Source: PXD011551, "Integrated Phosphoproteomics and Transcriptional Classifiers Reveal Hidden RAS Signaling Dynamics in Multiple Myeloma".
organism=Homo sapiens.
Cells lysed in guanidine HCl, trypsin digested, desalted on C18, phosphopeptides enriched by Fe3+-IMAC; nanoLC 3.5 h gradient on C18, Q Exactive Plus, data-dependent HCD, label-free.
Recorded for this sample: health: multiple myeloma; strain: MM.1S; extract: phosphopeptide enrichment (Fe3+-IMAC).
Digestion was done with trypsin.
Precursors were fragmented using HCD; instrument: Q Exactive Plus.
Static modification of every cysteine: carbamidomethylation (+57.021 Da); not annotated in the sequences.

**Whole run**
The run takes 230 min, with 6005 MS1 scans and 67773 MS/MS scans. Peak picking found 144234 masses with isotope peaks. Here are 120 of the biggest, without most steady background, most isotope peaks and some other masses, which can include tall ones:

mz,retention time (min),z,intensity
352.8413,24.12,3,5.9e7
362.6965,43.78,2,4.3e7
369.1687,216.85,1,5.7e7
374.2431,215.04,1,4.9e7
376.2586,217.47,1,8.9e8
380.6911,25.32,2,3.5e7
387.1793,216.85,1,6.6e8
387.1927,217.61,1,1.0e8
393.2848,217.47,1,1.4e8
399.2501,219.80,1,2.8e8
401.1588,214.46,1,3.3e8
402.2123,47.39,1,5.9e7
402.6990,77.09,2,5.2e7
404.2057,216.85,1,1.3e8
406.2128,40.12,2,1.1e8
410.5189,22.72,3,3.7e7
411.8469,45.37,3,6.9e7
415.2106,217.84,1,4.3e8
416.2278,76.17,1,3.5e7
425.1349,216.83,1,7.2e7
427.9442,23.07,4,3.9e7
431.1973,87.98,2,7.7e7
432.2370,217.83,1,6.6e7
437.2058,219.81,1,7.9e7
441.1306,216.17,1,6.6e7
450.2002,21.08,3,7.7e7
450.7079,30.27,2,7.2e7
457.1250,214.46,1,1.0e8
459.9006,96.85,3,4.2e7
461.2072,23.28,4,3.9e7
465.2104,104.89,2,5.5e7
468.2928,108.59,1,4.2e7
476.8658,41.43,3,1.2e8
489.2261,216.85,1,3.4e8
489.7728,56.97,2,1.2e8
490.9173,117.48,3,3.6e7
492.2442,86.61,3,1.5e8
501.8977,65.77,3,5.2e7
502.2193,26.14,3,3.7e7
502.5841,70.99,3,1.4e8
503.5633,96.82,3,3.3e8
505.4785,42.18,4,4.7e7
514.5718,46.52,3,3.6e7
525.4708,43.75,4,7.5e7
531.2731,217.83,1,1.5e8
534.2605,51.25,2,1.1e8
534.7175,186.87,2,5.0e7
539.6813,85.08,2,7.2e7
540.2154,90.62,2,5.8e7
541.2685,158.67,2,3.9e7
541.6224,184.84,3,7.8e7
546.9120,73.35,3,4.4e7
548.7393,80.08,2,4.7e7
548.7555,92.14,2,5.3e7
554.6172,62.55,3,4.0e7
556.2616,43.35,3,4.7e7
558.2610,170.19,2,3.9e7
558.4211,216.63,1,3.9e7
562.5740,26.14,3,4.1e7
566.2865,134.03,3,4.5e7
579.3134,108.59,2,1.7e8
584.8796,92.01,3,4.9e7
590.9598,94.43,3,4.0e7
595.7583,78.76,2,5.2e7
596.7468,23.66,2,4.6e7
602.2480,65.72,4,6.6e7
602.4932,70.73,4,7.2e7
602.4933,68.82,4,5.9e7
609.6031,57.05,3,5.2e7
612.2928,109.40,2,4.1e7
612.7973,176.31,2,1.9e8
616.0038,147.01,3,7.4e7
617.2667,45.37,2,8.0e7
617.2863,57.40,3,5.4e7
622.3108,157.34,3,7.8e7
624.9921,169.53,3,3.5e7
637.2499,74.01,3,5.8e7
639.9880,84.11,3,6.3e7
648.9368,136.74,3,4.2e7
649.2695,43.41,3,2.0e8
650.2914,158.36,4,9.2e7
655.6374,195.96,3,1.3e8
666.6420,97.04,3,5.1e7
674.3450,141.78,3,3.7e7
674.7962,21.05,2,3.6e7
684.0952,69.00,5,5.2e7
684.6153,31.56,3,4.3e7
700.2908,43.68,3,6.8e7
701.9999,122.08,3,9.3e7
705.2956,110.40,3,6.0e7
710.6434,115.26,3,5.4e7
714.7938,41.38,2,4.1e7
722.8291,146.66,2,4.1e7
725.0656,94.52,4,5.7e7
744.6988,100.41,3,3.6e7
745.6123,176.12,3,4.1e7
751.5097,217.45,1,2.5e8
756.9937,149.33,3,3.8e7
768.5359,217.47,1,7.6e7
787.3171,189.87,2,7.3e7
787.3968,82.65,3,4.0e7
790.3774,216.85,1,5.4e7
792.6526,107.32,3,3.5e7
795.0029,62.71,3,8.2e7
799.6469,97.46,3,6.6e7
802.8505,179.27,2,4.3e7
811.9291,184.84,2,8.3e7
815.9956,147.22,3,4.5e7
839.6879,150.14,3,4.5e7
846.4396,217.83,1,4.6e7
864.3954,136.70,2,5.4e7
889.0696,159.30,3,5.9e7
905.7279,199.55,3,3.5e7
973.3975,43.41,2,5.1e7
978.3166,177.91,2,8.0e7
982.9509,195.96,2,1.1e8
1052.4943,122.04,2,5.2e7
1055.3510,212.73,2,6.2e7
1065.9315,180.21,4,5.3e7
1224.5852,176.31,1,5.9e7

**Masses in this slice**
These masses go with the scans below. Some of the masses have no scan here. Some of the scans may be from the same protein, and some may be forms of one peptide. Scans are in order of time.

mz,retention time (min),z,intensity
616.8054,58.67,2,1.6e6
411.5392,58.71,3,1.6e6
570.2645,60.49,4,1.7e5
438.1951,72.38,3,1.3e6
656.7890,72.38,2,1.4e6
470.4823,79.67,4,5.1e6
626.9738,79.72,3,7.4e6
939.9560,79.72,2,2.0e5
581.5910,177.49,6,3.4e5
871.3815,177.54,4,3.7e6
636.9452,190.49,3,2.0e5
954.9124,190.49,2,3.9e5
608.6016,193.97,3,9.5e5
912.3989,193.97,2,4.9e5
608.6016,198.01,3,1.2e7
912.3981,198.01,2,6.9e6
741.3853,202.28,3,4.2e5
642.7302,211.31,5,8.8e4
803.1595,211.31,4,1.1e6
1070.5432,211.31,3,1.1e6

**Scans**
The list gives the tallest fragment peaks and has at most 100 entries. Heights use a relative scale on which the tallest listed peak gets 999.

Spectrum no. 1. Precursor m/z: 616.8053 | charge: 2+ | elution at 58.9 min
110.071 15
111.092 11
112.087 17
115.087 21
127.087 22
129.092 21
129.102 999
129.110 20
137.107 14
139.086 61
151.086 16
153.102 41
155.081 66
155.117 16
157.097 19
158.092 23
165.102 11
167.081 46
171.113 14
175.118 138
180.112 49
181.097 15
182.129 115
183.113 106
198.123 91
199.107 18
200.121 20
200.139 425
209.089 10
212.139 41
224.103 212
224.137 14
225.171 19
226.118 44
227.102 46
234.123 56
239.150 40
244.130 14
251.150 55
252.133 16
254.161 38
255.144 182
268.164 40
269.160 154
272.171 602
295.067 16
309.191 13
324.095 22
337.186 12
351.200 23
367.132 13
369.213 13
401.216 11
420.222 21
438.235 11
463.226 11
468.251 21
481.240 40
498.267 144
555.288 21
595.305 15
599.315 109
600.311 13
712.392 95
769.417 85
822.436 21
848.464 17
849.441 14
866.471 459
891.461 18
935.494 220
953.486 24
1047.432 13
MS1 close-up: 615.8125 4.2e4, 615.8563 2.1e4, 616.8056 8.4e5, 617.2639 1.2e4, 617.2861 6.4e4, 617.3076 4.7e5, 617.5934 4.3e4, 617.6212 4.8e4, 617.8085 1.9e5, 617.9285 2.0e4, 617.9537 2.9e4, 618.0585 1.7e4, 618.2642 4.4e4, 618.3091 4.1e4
Fragment ions:
175.118: y1 +R
272.171: y2 +P
401.216: y3 +E
498.267: y4 +P
599.315: y5 +T
712.392: y6 +L
769.417: y7 +G
866.471: y8 +P
200.139: b2 +AK
367.132: b3 +S[+79.9663]
158.092: y1-NH3
254.161: y2-H2O
255.144: y2-NH3
481.240: y4-NH3
848.464: y8-H2O
849.441: y8-NH3
935.494: y9-H3PO4
468.251: y9-H3PO4²⁺
182.129: b2-H2O
183.113: b2-NH3
269.160: b3-H3PO4
127.087: internal PG-CO
155.081: internal PG
171.113: internal GL
181.097: internal TP-H2O
199.107: internal TP
227.102: internal PE
268.164: internal PGL
369.213: internal PGLT
595.305: internal PGLTPE
112.087: R-NH3 immonium
Possible identities:
1. AKS[+79.9663]PGLTPEPR (0.99)
From: P-selectin glycoprotein ligand 1 (SELPLG, Q14242)

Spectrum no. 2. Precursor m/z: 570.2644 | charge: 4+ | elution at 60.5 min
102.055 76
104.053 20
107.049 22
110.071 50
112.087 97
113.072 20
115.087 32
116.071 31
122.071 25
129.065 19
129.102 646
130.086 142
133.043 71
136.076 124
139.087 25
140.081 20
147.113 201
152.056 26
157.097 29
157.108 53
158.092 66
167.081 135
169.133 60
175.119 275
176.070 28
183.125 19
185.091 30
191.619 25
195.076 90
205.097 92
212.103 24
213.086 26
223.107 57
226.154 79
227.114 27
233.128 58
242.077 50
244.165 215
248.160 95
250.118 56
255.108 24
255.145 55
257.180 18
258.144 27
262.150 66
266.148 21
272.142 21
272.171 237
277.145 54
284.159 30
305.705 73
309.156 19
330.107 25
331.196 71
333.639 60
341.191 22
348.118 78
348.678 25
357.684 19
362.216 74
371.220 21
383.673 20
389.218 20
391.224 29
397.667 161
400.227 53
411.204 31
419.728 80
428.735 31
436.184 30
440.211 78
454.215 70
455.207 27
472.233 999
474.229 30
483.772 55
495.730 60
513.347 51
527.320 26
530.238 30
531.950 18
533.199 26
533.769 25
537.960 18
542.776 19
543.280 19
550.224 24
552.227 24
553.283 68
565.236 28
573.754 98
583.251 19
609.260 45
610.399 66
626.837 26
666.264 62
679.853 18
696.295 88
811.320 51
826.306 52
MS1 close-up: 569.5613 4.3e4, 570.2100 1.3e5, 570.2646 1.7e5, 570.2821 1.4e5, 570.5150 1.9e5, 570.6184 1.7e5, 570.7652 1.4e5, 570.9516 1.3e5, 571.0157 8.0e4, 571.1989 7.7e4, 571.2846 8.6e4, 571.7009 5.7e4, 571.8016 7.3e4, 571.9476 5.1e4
Fragment ions: none made
Possible identities: not identified

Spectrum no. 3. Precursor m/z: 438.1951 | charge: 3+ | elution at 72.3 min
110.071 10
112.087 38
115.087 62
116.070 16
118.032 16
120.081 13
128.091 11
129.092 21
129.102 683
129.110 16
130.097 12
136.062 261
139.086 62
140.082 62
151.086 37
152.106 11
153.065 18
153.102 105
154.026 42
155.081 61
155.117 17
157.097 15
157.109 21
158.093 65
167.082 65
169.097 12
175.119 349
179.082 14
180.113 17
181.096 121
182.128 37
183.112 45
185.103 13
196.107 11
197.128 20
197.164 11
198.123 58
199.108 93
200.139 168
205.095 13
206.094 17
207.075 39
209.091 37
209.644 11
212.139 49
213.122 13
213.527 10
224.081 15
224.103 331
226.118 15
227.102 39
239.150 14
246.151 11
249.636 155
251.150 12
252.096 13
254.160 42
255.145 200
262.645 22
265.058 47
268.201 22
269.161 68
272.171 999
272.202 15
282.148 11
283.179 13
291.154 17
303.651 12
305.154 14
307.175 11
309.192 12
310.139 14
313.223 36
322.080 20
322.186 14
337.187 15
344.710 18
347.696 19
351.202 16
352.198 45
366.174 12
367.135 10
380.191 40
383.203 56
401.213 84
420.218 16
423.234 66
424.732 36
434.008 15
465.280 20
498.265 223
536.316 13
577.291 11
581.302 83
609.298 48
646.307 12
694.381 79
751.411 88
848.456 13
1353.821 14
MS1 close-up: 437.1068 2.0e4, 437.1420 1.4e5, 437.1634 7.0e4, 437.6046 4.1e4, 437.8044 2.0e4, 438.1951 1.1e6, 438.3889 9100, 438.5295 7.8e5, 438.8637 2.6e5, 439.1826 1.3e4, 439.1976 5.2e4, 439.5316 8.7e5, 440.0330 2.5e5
Compared with scan 1, the neutral mass is about 79.97 Da heavier. The peaks in common include scan 1's b2, b3, y1, y2, y3 and y4.
Fragment ions:
175.119: y1 +R
272.171: y2 +P
401.213: y3 +E
498.265: y4 +P
249.636: y4²⁺
200.139: b2 +AK
367.135: b3 +S[+79.9663]
157.109: y1-H2O
158.093: y1-NH3
254.160: y2-H2O
255.145: y2-NH3
383.203: y3-H2O
581.302: y5-H3PO4
291.154: y5-H3PO4²⁺
694.381: y6-H3PO4
347.696: y6-H3PO4²⁺
751.411: y7-H3PO4
848.456: y8-H3PO4
424.732: y8-H3PO4²⁺
182.128: b2-H2O
183.112: b2-NH3
269.161: b3-H3PO4
423.234: b5-H3PO4
536.316: b6-H3PO4
155.081: internal PG
199.108: internal PE-CO
209.091: internal PE-H2O
227.102: internal PE
265.058: internal S[+79.9663]P
322.080: internal S[+79.9663]PG
112.087: R-NH3 immonium
Possible identities:
1. AKS[+79.9663]PGLT[+79.9663]PEPR (0.98)
From: P-selectin glycoprotein ligand 1 (SELPLG, Q14242)

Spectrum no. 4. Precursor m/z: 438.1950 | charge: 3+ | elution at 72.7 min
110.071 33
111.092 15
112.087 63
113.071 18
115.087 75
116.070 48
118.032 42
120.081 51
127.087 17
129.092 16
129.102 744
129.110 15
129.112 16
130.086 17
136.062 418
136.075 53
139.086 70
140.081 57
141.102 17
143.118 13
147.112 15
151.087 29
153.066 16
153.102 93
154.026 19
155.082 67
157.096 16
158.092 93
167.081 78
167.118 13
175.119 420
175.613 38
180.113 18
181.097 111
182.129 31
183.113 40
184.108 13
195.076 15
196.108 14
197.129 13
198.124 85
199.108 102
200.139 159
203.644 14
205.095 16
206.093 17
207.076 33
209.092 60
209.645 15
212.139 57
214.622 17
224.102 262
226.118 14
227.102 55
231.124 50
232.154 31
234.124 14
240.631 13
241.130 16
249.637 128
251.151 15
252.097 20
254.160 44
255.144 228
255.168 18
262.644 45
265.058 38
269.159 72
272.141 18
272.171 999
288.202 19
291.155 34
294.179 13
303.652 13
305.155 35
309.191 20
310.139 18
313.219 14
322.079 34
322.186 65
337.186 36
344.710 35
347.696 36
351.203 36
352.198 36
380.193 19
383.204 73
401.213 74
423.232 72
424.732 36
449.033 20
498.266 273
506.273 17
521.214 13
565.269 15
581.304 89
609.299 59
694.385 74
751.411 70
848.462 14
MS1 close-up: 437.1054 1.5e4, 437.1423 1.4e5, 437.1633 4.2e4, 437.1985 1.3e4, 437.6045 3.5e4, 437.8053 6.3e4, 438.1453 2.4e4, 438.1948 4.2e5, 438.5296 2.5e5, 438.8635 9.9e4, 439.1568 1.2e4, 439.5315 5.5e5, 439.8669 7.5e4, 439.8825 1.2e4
Same precursor as scan 3 and at about the same time. Shared peaks include that scan's b2, y1, y2, y3, y4 and y4²⁺.
Fragment ions:
175.119: y1 +R
272.171: y2 +P
401.213: y3 +E
498.266: y4 +P
249.637: y4²⁺
200.139: b2 +AK
521.214: b5 +S[+79.9663]PG
158.092: y1-NH3
254.160: y2-H2O
255.144: y2-NH3
383.204: y3-H2O
240.631: y4-H2O²⁺
581.304: y5-H3PO4
291.155: y5-H3PO4²⁺
694.385: y6-H3PO4
347.696: y6-H3PO4²⁺
751.411: y7-H3PO4
848.462: y8-H3PO4
424.732: y8-H3PO4²⁺
182.129: b2-H2O
183.113: b2-NH3
269.159: b3-H3PO4
423.232: b5-H3PO4
127.087: internal PG-CO
155.082: internal PG
199.108: internal PE-CO
209.092: internal PE-H2O
227.102: internal PE
265.058: internal S[+79.9663]P
322.079: internal S[+79.9663]PG
112.087: R-NH3 immonium
129.112: R immonium
Possible identities:
1. AKS[+79.9663]PGLT[+79.9663]PEPR (0.98)
From: P-selectin glycoprotein ligand 1 (SELPLG, Q14242)

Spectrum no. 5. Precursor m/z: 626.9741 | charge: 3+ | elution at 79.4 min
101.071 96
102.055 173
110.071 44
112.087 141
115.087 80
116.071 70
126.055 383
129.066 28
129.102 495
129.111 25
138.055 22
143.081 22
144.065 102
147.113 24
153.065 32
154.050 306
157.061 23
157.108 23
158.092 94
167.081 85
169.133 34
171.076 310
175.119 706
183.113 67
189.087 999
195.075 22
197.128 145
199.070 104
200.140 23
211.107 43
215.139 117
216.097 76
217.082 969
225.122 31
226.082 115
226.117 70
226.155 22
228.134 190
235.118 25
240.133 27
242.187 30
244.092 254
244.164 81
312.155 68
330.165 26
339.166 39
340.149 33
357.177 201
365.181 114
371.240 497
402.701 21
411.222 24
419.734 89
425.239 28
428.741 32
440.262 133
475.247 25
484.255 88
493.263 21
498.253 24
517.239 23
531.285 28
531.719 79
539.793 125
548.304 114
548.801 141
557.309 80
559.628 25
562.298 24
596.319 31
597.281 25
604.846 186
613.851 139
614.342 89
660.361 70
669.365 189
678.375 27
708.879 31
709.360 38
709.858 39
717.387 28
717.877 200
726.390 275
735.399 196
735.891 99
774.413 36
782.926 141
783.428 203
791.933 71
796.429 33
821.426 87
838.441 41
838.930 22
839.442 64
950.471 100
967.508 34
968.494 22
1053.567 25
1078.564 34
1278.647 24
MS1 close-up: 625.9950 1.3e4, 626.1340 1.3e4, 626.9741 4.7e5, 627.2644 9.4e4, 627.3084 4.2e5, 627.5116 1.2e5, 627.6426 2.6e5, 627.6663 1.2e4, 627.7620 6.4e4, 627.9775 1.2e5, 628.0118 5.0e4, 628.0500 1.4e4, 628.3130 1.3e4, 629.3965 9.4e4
Fragment ions:
175.119: y1 +R
371.240: y3 +PV
217.082: b2 +SE
330.165: b3 +L
157.108: y1-H2O
158.092: y1-NH3
440.262: y4-H3PO4
339.166: y5-NH3²⁺
402.701: y6-H2O²⁺
419.734: y7-H3PO4²⁺
967.508: y8-H3PO4
484.255: y8-H3PO4²⁺
548.304: y9-H3PO4²⁺
604.846: y10-H3PO4²⁺
669.365: y11-H3PO4²⁺
709.360: y11-H2O²⁺
726.390: y12-H3PO4²⁺
782.926: y13-H3PO4²⁺
199.070: b2-H2O
312.155: b3-H2O
796.429: b7-H2O
189.087: a2
169.133: internal PV-CO
197.128: internal PV
200.140: internal LN-CO
216.097: internal NE-CO
226.082: internal NE-H2O
228.134: internal LN
242.187: internal IK
244.092: internal NE
357.177: internal ELN
101.071: Q immonium
102.055: E immonium
112.087: R-NH3 immonium
548.801: y9-H3PO4²⁺ M+1
709.858: y11-H2O²⁺ M+1
783.428: y13-H3PO4²⁺ M+1
Possible identities:
1. SELNEIKENQRS[+79.9663]PVR (0.99)
From: Peptidyl-prolyl cis-trans isomerase G (PPIG, Q13427)

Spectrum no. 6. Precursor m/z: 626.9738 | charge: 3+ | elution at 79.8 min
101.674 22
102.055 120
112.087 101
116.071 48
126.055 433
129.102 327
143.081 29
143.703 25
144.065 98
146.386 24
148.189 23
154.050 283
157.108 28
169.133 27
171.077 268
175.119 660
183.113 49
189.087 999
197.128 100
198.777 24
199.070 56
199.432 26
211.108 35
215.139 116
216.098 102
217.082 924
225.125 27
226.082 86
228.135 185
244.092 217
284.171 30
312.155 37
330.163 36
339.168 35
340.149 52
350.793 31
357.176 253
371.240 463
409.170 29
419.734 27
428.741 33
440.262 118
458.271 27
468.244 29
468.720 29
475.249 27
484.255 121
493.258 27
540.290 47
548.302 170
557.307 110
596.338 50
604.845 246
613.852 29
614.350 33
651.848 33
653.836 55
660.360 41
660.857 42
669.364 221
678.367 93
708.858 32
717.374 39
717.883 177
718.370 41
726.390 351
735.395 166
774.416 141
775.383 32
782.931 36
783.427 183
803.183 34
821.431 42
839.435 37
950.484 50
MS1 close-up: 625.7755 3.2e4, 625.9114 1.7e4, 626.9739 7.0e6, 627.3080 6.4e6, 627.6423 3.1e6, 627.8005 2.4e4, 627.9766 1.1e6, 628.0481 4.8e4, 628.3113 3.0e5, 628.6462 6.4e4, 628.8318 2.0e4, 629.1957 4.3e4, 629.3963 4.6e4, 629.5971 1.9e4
Same precursor as scan 5 and at about the same time. The peaks in common include that scan's b2, b3, y1 and y3.
Fragment ions:
175.119: y1 +R
371.240: y3 +PV
468.720: y7²⁺
653.836: y10²⁺ +IKE
718.370: y11²⁺ +E
775.383: y12²⁺ +N
217.082: b2 +SE
330.163: b3 +L
157.108: y1-H2O
440.262: y4-H3PO4
419.734: y7-H3PO4²⁺
484.255: y8-H3PO4²⁺
548.302: y9-H3PO4²⁺
604.845: y10-H3PO4²⁺
669.364: y11-H3PO4²⁺
726.390: y12-H3PO4²⁺
782.931: y13-H3PO4²⁺
199.070: b2-H2O
312.155: b3-H2O
189.087: a2
169.133: internal PV-CO
197.128: internal PV
216.098: internal NE-CO
226.082: internal NE-H2O
228.135: internal LN
244.092: internal NE
339.168: internal ELN-H2O
357.176: internal ELN
102.055: E immonium
112.087: R-NH3 immonium
Possible identities:
1. SELNEIKENQRS[+79.9663]PVR (0.99)
From: Peptidyl-prolyl cis-trans isomerase G (PPIG, Q13427)

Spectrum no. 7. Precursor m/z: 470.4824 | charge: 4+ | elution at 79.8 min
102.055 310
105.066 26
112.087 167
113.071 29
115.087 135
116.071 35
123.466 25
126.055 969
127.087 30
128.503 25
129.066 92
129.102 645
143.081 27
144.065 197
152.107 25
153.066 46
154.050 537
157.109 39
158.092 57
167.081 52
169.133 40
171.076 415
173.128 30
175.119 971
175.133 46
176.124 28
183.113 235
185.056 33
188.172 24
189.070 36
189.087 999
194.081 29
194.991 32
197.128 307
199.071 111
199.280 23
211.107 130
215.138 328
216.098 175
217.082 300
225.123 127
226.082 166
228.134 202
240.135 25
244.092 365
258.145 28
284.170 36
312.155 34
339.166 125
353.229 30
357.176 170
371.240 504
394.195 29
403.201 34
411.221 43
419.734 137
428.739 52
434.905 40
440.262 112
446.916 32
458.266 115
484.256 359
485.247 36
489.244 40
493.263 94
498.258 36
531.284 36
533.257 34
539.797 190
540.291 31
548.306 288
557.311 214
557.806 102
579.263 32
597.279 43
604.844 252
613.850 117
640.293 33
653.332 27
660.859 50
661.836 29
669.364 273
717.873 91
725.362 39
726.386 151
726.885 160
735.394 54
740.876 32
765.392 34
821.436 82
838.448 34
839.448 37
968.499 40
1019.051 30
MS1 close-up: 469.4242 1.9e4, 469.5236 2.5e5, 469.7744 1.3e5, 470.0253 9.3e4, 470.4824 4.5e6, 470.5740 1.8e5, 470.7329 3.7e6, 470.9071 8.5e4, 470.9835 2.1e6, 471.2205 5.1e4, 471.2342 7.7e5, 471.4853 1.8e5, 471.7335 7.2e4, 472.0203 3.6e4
Same neutral mass as scan 5, in a different charge state and at about the same time. The peaks in common include that scan's b2, y1 and y3.
Fragment ions:
175.119: y1 +R
371.240: y3 +PV
217.082: b2 +SE
157.109: y1-H2O
158.092: y1-NH3
353.229: y3-H2O
440.262: y4-H3PO4
339.166: y5-NH3²⁺
838.448: y7-H3PO4
419.734: y7-H3PO4²⁺
484.256: y8-H3PO4²⁺
548.306: y9-H3PO4²⁺
604.844: y10-H3PO4²⁺
669.364: y11-H3PO4²⁺
726.386: y12-H3PO4²⁺
199.071: b2-H2O
312.155: b3-H2O
189.087: a2
357.176: internal ELN
102.055: E immonium
112.087: R-NH3 immonium
176.124: y1 M+1
726.885: y12-H3PO4²⁺ M+1
839.448: y7-H3PO4 M+1
Possible identities:
1. SELNEIKENQRS[+79.9663]PVR (0.90)
2. S[+79.9663]ELNEIKENQRSPVR (0.10)
The peaks do not settle the modification site.
From: Peptidyl-prolyl cis-trans isomerase G (PPIG, Q13427)

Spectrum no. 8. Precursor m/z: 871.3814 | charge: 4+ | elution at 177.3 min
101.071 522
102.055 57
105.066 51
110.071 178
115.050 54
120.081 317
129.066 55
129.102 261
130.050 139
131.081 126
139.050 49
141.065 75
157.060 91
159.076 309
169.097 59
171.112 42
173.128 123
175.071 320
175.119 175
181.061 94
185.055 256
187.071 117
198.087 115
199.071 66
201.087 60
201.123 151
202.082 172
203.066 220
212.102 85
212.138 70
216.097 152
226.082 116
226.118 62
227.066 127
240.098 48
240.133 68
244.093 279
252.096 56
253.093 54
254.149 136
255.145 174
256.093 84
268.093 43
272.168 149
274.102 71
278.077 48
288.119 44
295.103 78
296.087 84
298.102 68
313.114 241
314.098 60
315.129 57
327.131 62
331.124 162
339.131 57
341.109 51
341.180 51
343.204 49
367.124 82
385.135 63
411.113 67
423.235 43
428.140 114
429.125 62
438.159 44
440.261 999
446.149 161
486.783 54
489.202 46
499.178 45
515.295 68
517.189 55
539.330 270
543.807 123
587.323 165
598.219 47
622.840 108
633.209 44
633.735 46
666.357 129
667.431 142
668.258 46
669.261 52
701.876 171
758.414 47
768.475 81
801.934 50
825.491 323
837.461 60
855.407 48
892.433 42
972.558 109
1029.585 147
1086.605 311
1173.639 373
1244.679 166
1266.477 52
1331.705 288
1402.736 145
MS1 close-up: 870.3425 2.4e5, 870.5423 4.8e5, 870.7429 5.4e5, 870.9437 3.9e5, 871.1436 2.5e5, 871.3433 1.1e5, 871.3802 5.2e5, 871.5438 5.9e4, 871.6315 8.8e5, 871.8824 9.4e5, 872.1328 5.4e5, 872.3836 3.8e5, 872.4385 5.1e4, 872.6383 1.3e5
Fragment ions:
175.119: y1 +R
272.168: y2 +P
343.204: y3 +A
440.261: y4 +P
539.330: y5 +V
667.431: y6 +K
768.475: y7 +T
825.491: y8 +G
972.558: y9 +F
486.783: y9²⁺
1029.585: y10 +G
515.295: y10²⁺
1086.605: y11 +G
543.807: y11²⁺
1173.639: y12 +S
587.323: y12²⁺
1244.679: y13 +A
622.840: y13²⁺
1331.705: y14 +S
666.357: y14²⁺
1402.736: y15 +A
701.876: y15²⁺
758.414: y16²⁺ +L
801.934: y17²⁺ +S
837.461: y18²⁺ +A
203.066: b2 +DS
331.124: b3 +Q
446.149: b4 +D
517.189: b5 +A
255.145: y2-NH3
423.235: y4-NH3
185.055: b2-H2O
313.114: b3-H2O
314.098: b3-NH3
428.140: b4-H2O
429.125: b4-NH3
499.178: b5-H2O
175.071: a2
115.050: internal GG
131.081: internal AS-CO
141.065: internal AS-H2O
159.076: internal AS
169.097: internal PA
171.112: internal VA
173.128: internal SL-CO
187.071: internal DA
198.087: internal SQ-H2O
201.087: internal AE
201.123: internal SL
202.082: internal SGG
216.097: internal SQ
244.093: internal QD
253.093: internal DH
256.093: internal DAS-H2O
274.102: internal DAS
288.119: internal SAE
315.129: internal QDA
101.071: Q immonium
102.055: E immonium
110.071: H immonium
120.081: F immonium
Possible identities:
1. DSQDASAEQS[+79.9663]DHDDEVASLASASGGFGTKVPAPR (0.70)
2. DSQDAS[+79.9663]AEQSDHDDEVASLASASGGFGTKVPAPR (0.30)
The peaks do not settle the modification site.
From: Enhancer of mRNA-decapping protein 4 (EDC4, Q6P2E9)

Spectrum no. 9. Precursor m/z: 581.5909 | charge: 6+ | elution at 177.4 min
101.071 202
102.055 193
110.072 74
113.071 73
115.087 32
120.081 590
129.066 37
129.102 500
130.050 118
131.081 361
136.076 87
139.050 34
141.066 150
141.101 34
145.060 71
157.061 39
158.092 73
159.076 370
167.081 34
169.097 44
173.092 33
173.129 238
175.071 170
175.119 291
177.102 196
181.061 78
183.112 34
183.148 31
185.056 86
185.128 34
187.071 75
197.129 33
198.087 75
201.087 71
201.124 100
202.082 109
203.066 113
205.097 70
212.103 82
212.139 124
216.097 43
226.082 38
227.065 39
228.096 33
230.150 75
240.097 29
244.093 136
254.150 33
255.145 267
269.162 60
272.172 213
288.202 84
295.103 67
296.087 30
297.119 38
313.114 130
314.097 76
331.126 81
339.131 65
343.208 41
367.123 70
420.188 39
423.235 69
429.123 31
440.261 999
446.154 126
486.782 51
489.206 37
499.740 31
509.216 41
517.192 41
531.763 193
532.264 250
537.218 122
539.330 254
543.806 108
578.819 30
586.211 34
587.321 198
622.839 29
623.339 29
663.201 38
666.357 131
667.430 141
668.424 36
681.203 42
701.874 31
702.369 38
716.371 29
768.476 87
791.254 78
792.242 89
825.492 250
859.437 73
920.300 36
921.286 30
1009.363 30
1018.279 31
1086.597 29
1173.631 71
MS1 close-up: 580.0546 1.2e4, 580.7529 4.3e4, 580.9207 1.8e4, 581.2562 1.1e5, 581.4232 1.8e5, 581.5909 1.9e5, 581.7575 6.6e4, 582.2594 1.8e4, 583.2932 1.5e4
Fragment ions:
175.119: y1 +R
272.172: y2 +P
343.208: y3 +A
440.261: y4 +P
539.330: y5 +V
667.430: y6 +K
768.476: y7 +T
825.492: y8 +G
486.782: y9²⁺ +F
1086.597: y11 +GG
543.806: y11²⁺
1173.631: y12 +S
587.321: y12²⁺
622.839: y13²⁺ +A
666.357: y14²⁺ +S
701.874: y15²⁺ +A
203.066: b2 +DS
331.126: b3 +Q
446.154: b4 +D
517.192: b5 +A
791.254: b14²⁺
158.092: y1-NH3
255.145: y2-NH3
423.235: y4-NH3
185.056: b2-H2O
313.114: b3-H2O
314.097: b3-NH3
429.123: b4-NH3
586.211: b6-H2O
175.071: a2
131.081: internal AS-CO
141.066: internal AS-H2O
141.101: internal PA-CO
145.060: internal SG
159.076: internal AS
169.097: internal PA
173.092: internal AE-CO
173.129: internal SL-CO
177.102: internal GF-CO
183.112: internal SL-H2O
185.128: internal LA
187.071: internal DA
197.129: internal VP
198.087: internal SQ-H2O
201.087: internal AE
201.124: internal SL
202.082: internal SGG
205.097: internal GF
212.139: internal TK-H2O
216.097: internal SQ
230.150: internal TK
244.093: internal QD
101.071: Q immonium
102.055: E immonium
110.072: H immonium
120.081: F immonium
623.339: y13²⁺ M+1
Possible identities:
1. DSQDASAEQS[+79.9663]DHDDEVASLASASGGFGTKVPAPR at M+2 (0.40)
2. DSQDAS[+79.9663]AEQSDHDDEVASLASASGGFGTKVPAPR at M+2 (0.30)
3. DSQDASAEQSDHDDEVAS[+79.9663]LASASGGFGTKVPAPR at M+2 (0.30)
The peaks do not settle the modification site.
From: Enhancer of mRNA-decapping protein 4 (EDC4, Q6P2E9)

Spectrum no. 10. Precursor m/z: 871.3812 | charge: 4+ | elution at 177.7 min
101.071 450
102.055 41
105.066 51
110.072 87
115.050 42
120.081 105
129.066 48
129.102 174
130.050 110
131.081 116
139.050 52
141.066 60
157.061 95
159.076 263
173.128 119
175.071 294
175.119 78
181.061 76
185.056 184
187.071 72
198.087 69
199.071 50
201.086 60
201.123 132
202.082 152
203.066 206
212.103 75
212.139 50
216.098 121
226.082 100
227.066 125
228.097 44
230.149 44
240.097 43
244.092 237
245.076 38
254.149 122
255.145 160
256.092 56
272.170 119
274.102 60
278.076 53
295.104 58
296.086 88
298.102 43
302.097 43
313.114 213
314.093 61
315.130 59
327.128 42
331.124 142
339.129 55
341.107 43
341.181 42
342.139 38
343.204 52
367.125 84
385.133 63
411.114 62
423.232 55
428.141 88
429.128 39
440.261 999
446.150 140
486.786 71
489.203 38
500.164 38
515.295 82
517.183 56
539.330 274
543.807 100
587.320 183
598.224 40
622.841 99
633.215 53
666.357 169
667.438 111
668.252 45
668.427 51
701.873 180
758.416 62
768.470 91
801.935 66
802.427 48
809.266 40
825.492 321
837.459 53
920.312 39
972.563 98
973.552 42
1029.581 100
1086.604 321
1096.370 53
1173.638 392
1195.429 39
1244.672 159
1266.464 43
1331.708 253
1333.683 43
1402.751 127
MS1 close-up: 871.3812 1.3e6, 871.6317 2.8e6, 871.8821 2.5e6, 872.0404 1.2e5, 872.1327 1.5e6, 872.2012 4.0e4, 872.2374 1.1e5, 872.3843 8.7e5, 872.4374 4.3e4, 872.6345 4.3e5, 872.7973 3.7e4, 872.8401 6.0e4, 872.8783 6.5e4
Fragment ions:
175.119: y1 +R
272.170: y2 +P
343.204: y3 +A
440.261: y4 +P
539.330: y5 +V
768.470: y7 +TK
825.492: y8 +G
972.563: y9 +F
486.786: y9²⁺
1029.581: y10 +G
515.295: y10²⁺
1086.604: y11 +G
543.807: y11²⁺
1173.638: y12 +S
587.320: y12²⁺
1244.672: y13 +A
622.841: y13²⁺
1331.708: y14 +S
666.357: y14²⁺
1402.751: y15 +A
701.873: y15²⁺
758.416: y16²⁺ +L
801.935: y17²⁺ +S
837.459: y18²⁺ +A
203.066: b2 +DS
331.124: b3 +Q
446.150: b4 +D
517.183: b5 +A
255.145: y2-NH3
423.232: y4-NH3
185.056: b2-H2O
313.114: b3-H2O
428.141: b4-H2O
429.128: b4-NH3
500.164: b5-NH3
175.071: a2
115.050: internal GG
131.081: internal AS-CO
141.066: internal AS-H2O
159.076: internal AS
173.128: internal SL-CO
187.071: internal DA
198.087: internal SQ-H2O
201.086: internal AE
201.123: internal SL
202.082: internal SGG
212.139: internal TK-H2O
216.098: internal SQ
227.066: internal DE-H2O
230.149: internal TK
244.092: internal QD
245.076: internal DE
256.092: internal DAS-H2O
274.102: internal DAS
315.130: internal QDA
101.071: Q immonium
102.055: E immonium
110.072: H immonium
120.081: F immonium
Possible identities:
1. DSQDASAEQS[+79.9663]DHDDEVASLASASGGFGTKVPAPR (0.50)
2. DSQDAS[+79.9663]AEQSDHDDEVASLASASGGFGTKVPAPR (0.45)
The peaks do not settle the modification site.
From: Enhancer of mRNA-decapping protein 4 (EDC4, Q6P2E9)

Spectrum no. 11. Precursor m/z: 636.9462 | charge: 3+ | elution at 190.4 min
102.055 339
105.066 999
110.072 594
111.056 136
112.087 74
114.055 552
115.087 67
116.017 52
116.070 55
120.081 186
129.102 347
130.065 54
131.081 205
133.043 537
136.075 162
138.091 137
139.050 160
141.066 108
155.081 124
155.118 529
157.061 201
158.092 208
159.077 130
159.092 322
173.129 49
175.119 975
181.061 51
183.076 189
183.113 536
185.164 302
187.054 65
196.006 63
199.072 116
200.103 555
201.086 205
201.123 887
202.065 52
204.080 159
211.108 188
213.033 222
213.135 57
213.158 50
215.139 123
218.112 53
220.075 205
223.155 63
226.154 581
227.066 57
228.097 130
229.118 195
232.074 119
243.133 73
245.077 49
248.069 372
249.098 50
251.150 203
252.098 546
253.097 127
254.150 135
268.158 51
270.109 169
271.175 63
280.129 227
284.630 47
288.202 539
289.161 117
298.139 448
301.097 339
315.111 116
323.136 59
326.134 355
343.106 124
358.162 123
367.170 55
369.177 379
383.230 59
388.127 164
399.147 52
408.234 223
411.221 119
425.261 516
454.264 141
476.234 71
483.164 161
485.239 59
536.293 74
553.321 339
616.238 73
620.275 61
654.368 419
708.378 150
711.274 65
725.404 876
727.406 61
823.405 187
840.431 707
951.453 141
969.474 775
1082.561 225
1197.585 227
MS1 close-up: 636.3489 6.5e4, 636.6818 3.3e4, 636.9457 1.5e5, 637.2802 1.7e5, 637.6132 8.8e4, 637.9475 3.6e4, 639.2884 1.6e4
Fragment ions:
175.119: y1 +R
288.202: y2 +L
425.261: y3 +H
213.135: y3²⁺
553.321: y4 +Q
654.368: y5 +T
725.404: y6 +A
840.431: y7 +D
969.474: y8 +E
485.239: y8²⁺
1082.561: y9 +I
1197.585: y10 +D
114.055: b1 +[+42.0106]-A
201.086: b2 +S
158.092: y1-NH3
271.175: y2-NH3
408.234: y3-NH3
536.293: y4-NH3
708.378: y6-NH3
823.405: y7-NH3
476.234: y8-H2O²⁺
183.076: b2-H2O
343.106: b3-H2O
358.162: internal DIE
367.170: internal TQH
102.055: E immonium
110.072: H immonium
112.087: R-NH3 immonium
133.043: C(cam) immonium
Possible identities:
1. [+42.0106]-ASCAS[+79.9663]IDIEDATQHLR (0.85)
2. [+42.0106]-AS[+79.9663]CASIDIEDATQHLR (0.15)
The peaks do not settle the modification site.
From: Enhancer of mRNA-decapping protein 4 (EDC4, Q6P2E9)

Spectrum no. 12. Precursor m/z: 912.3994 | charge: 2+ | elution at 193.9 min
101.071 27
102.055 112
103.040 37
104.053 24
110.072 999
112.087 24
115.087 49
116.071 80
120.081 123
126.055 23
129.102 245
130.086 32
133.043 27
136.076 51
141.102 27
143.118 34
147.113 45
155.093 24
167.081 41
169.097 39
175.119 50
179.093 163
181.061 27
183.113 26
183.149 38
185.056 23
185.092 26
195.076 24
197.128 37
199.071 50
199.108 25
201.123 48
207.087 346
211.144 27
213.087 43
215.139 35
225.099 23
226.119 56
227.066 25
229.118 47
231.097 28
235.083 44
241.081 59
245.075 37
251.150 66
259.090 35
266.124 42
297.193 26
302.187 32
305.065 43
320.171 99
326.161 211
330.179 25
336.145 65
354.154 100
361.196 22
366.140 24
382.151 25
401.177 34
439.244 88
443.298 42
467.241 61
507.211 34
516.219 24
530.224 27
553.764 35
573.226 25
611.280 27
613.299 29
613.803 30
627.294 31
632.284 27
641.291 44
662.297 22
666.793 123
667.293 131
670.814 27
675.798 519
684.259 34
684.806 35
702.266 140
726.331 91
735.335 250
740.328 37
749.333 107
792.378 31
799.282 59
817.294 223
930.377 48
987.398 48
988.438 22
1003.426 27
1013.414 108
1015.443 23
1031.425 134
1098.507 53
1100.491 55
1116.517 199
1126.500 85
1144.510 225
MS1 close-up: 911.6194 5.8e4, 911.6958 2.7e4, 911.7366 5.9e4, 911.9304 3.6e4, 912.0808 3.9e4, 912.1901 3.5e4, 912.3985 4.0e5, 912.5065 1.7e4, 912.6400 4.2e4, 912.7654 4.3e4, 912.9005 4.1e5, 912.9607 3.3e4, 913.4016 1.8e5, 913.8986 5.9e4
Fragment ions:
116.071: y1 +P
245.075: b2 +ED
401.177: b3 +R
530.224: b4 +E
702.266: b6 +GD
817.294: b7 +D
930.377: b8 +L
1031.425: b9 +T
516.219: b9²⁺
1144.510: b10 +L
641.291: b11²⁺ +H
211.144: y2-H2O
227.066: b2-H2O
684.259: b6-H2O
799.282: b7-H2O
1013.414: b9-H2O
507.211: b9-H2O²⁺
1126.500: b10-H2O
632.284: b11-H2O²⁺
675.798: b12-H3PO4²⁺
749.333: b13-H3PO4²⁺
102.055: a1
1003.426: a9
1116.517: a10
197.128: internal LT-H2O
201.123: internal DL-CO
215.139: internal LT
229.118: internal DL
251.150: internal LH
305.065: internal HS[+79.9663]
110.072: H immonium
112.087: R-NH3 immonium
120.081: F immonium
Possible identities:
1. EDREGDDLTLHS[+79.9663]FLP (0.99)
From: P-selectin glycoprotein ligand 1 (SELPLG, Q14242)

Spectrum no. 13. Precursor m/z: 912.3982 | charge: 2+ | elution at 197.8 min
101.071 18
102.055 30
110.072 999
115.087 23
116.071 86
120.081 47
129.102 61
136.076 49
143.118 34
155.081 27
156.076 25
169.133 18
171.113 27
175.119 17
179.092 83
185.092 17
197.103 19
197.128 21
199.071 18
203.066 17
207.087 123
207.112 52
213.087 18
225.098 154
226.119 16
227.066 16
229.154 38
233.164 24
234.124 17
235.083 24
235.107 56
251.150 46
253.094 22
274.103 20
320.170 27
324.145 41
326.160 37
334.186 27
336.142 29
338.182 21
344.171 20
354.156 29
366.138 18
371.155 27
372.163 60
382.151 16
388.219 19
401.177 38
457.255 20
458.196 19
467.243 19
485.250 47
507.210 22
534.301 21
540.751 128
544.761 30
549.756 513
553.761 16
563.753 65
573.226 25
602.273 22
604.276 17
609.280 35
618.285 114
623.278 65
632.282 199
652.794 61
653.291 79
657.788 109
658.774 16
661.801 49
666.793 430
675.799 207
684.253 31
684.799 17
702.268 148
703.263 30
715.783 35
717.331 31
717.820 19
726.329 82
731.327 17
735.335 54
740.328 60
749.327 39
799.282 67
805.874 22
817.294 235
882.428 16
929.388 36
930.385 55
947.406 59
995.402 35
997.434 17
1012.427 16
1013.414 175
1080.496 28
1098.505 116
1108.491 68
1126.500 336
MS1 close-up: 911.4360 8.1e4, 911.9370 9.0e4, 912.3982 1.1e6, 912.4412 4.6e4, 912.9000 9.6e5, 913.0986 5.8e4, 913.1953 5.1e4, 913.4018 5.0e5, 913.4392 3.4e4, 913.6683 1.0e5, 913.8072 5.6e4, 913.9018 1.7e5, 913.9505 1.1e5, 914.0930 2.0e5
The same precursor as scan 12, but 4 min later. A modification may sit on another residue here, which would move the fragments between the two sites. The peaks in common include scan 12's b3, b6, b7, b8 and y1.
Fragment ions:
116.071: y1 +P
229.154: y2 +L
401.177: b3 +EDR
702.268: b6 +EGD
817.294: b7 +D
930.385: b8 +L
227.066: b2-H2O
684.253: b6-H2O
799.282: b7-H2O
1013.414: b9-H3PO4
507.210: b9-H3PO4²⁺
1126.500: b10-H3PO4
563.753: b10-H3PO4²⁺
632.282: b11-H3PO4²⁺
675.799: b12-H3PO4²⁺
715.783: b12-H2O²⁺
749.327: b13-H3PO4²⁺
805.874: b14-H3PO4²⁺
102.055: a1
197.103: internal HS-CO
207.087: internal HS-H2O
207.112: internal SF-CO
225.098: internal HS
235.107: internal SF
251.150: internal LH
320.170: internal LHS-H2O
338.182: internal LHS
354.156: internal HSF-H2O
372.163: internal HSF
458.196: internal DREG
485.250: internal LHSF
110.072: H immonium
120.081: F immonium
Possible identities:
1. EDREGDDLT[+79.9663]LHSFLP (0.99)
From: P-selectin glycoprotein ligand 1 (SELPLG, Q14242)

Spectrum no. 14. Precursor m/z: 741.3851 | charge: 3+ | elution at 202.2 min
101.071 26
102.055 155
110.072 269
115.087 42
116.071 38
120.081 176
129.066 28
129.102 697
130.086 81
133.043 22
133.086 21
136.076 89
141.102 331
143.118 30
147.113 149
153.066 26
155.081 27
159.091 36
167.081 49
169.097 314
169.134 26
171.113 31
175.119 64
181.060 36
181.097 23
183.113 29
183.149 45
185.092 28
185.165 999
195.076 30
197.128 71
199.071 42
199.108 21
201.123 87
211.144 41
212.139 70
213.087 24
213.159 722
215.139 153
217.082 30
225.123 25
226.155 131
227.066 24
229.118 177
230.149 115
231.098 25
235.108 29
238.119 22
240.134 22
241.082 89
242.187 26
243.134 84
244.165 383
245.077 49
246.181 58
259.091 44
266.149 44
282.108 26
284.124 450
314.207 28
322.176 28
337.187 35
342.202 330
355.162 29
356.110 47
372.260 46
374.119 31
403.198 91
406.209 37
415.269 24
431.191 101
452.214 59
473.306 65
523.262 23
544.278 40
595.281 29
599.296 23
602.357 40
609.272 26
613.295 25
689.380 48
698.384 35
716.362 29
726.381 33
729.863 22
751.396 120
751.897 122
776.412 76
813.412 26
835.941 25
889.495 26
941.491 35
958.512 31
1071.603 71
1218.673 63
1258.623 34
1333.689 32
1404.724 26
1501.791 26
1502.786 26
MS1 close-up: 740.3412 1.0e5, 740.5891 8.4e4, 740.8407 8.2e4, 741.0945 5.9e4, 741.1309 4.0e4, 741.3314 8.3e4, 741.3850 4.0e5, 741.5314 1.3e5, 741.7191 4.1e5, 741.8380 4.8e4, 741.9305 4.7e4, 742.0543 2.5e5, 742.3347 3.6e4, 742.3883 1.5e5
Fragment ions:
147.113: y1 +K
244.165: y2 +P
372.260: y3 +K
473.306: y4 +T
602.357: y5 +E
689.380: y6 +S
776.412: y7 +S
889.495: y8 +L
213.159: b2 +IV
342.202: b3 +E
129.102: y1-H2O
130.086: y1-NH3
226.155: y2-H2O
958.512: y9-H3PO4
1071.603: y10-H3PO4
1218.673: y11-H3PO4
1333.689: y12-H3PO4
1404.724: y13-H3PO4
1501.791: y14-H3PO4
751.396: y14-H3PO4²⁺
185.165: a2
314.207: a3
240.134: internal APA
266.149: internal PAP
284.124: internal PAD
337.187: internal PAPA
355.162: internal APAD
431.191: internal PADF
452.214: internal PAPAD
544.278: internal PADFL
102.055: E immonium
120.081: F immonium
751.897: y14-H3PO4²⁺ M+1
1502.786: y14-H3PO4 M+1
Possible identities:
1. IVELPAPADFLS[+79.9663]LSSETKPK (0.99)
From: Enhancer of mRNA-decapping protein 4 (EDC4, Q6P2E9)

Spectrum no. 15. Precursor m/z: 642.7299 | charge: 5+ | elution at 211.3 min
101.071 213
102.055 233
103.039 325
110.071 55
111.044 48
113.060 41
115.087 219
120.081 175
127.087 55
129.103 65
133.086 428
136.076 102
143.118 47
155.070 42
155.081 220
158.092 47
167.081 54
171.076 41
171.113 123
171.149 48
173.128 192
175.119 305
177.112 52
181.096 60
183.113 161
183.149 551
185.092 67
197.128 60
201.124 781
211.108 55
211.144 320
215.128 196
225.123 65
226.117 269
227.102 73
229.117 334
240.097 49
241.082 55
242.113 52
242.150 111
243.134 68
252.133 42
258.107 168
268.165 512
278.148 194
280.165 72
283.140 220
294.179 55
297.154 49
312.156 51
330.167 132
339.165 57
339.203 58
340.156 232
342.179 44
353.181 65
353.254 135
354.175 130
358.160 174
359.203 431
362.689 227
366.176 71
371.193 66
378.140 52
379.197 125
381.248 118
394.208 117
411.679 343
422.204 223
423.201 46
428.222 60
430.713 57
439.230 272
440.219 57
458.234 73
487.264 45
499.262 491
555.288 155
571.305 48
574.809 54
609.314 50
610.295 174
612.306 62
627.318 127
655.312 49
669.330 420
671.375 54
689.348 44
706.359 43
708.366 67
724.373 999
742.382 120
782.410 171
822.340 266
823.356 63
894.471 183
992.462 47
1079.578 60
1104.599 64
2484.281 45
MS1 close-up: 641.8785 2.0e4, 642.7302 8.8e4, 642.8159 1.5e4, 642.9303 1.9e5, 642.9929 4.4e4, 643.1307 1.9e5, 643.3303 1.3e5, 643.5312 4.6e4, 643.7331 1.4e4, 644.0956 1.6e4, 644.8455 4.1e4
Fragment ions:
175.119: y1 +R
359.203: y3 +PS
411.679: y7²⁺
992.462: y9 +GL
155.081: b2 +GP
439.230: b5 +GQV
708.366: b8 +PTA
158.092: y1-NH3
342.179: y3-NH3
428.222: y4-H3PO4
499.262: y5-H3PO4
627.318: y6-H3PO4
724.373: y7-H3PO4
362.689: y7-H3PO4²⁺
894.471: y9-H3PO4
422.204: b5-NH3
127.087: a2
268.165: internal PLG
283.140: internal PGQ
297.154: internal PQA
312.156: internal SLE-H2O
330.167: internal SLE
339.203: internal LPQ
353.181: internal ELQ-H2O
358.160: internal EVE
371.193: internal ELQ
381.248: internal PLGL
101.071: Q immonium
102.055: E immonium
Possible identities:
1. GPGQVPTATSALSLELQEVEPLGLPQAS[+79.9663]PSR (0.90)
From: Enhancer of mRNA-decapping protein 4 (EDC4, Q6P2E9)

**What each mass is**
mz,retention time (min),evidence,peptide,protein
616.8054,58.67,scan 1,AKS[+79.9663]PGLTPEPR,SELPLG
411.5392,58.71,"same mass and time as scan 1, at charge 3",AKS[+79.9663]PGLTPEPR,SELPLG
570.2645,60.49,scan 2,unknown,-
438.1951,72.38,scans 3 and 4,AKS[+79.9663]PGLT[+79.9663]PEPR,SELPLG
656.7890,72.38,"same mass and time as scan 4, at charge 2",AKS[+79.9663]PGLT[+79.9663]PEPR,SELPLG
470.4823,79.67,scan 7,SELNEIKENQRS[+79.9663]PVR (site uncertain),PPIG
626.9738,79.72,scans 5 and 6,SELNEIKENQRS[+79.9663]PVR,PPIG
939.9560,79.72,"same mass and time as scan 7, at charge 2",SELNEIKENQRS[+79.9663]PVR (site uncertain),PPIG
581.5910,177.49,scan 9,DSQDASAEQS[+79.9663]DHDDEVASLASASGGFGTKVPAPR at M+2 (site uncertain),EDC4
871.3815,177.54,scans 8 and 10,DSQDASAEQS[+79.9663]DHDDEVASLASASGGFGTKVPAPR (site uncertain),EDC4
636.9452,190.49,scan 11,[+42.0106]-ASCAS[+79.9663]IDIEDATQHLR (site uncertain),EDC4
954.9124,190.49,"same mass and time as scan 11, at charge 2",[+42.0106]-ASCAS[+79.9663]IDIEDATQHLR (site uncertain),EDC4
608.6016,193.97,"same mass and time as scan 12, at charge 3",EDREGDDLTLHS[+79.9663]FLP,SELPLG
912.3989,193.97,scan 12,EDREGDDLTLHS[+79.9663]FLP,SELPLG
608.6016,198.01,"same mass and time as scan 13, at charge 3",EDREGDDLT[+79.9663]LHSFLP,SELPLG
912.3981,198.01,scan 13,EDREGDDLT[+79.9663]LHSFLP,SELPLG
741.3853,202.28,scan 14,IVELPAPADFLS[+79.9663]LSSETKPK,EDC4
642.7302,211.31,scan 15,GPGQVPTATSALSLELQEVEPLGLPQAS[+79.9663]PSR,EDC4
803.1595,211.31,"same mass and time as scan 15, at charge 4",GPGQVPTATSALSLELQEVEPLGLPQAS[+79.9663]PSR,EDC4
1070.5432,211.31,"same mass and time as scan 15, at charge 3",GPGQVPTATSALSLELQEVEPLGLPQAS[+79.9663]PSR,EDC4

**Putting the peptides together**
- Scans 1, 3, 4, 12 and 13: 2 peptides of P-selectin glycoprotein ligand 1 (SELPLG, Q14242). These scans cover residues 387-412 of its 412 residues.
- Scans 8, 9, 10, 11, 14 and 15: 4 peptides of Enhancer of mRNA-decapping protein 4 (EDC4, Q6P2E9). These scans cover residues 2-17, 572-591, 696-726 and 870-903 of its 1401 residues.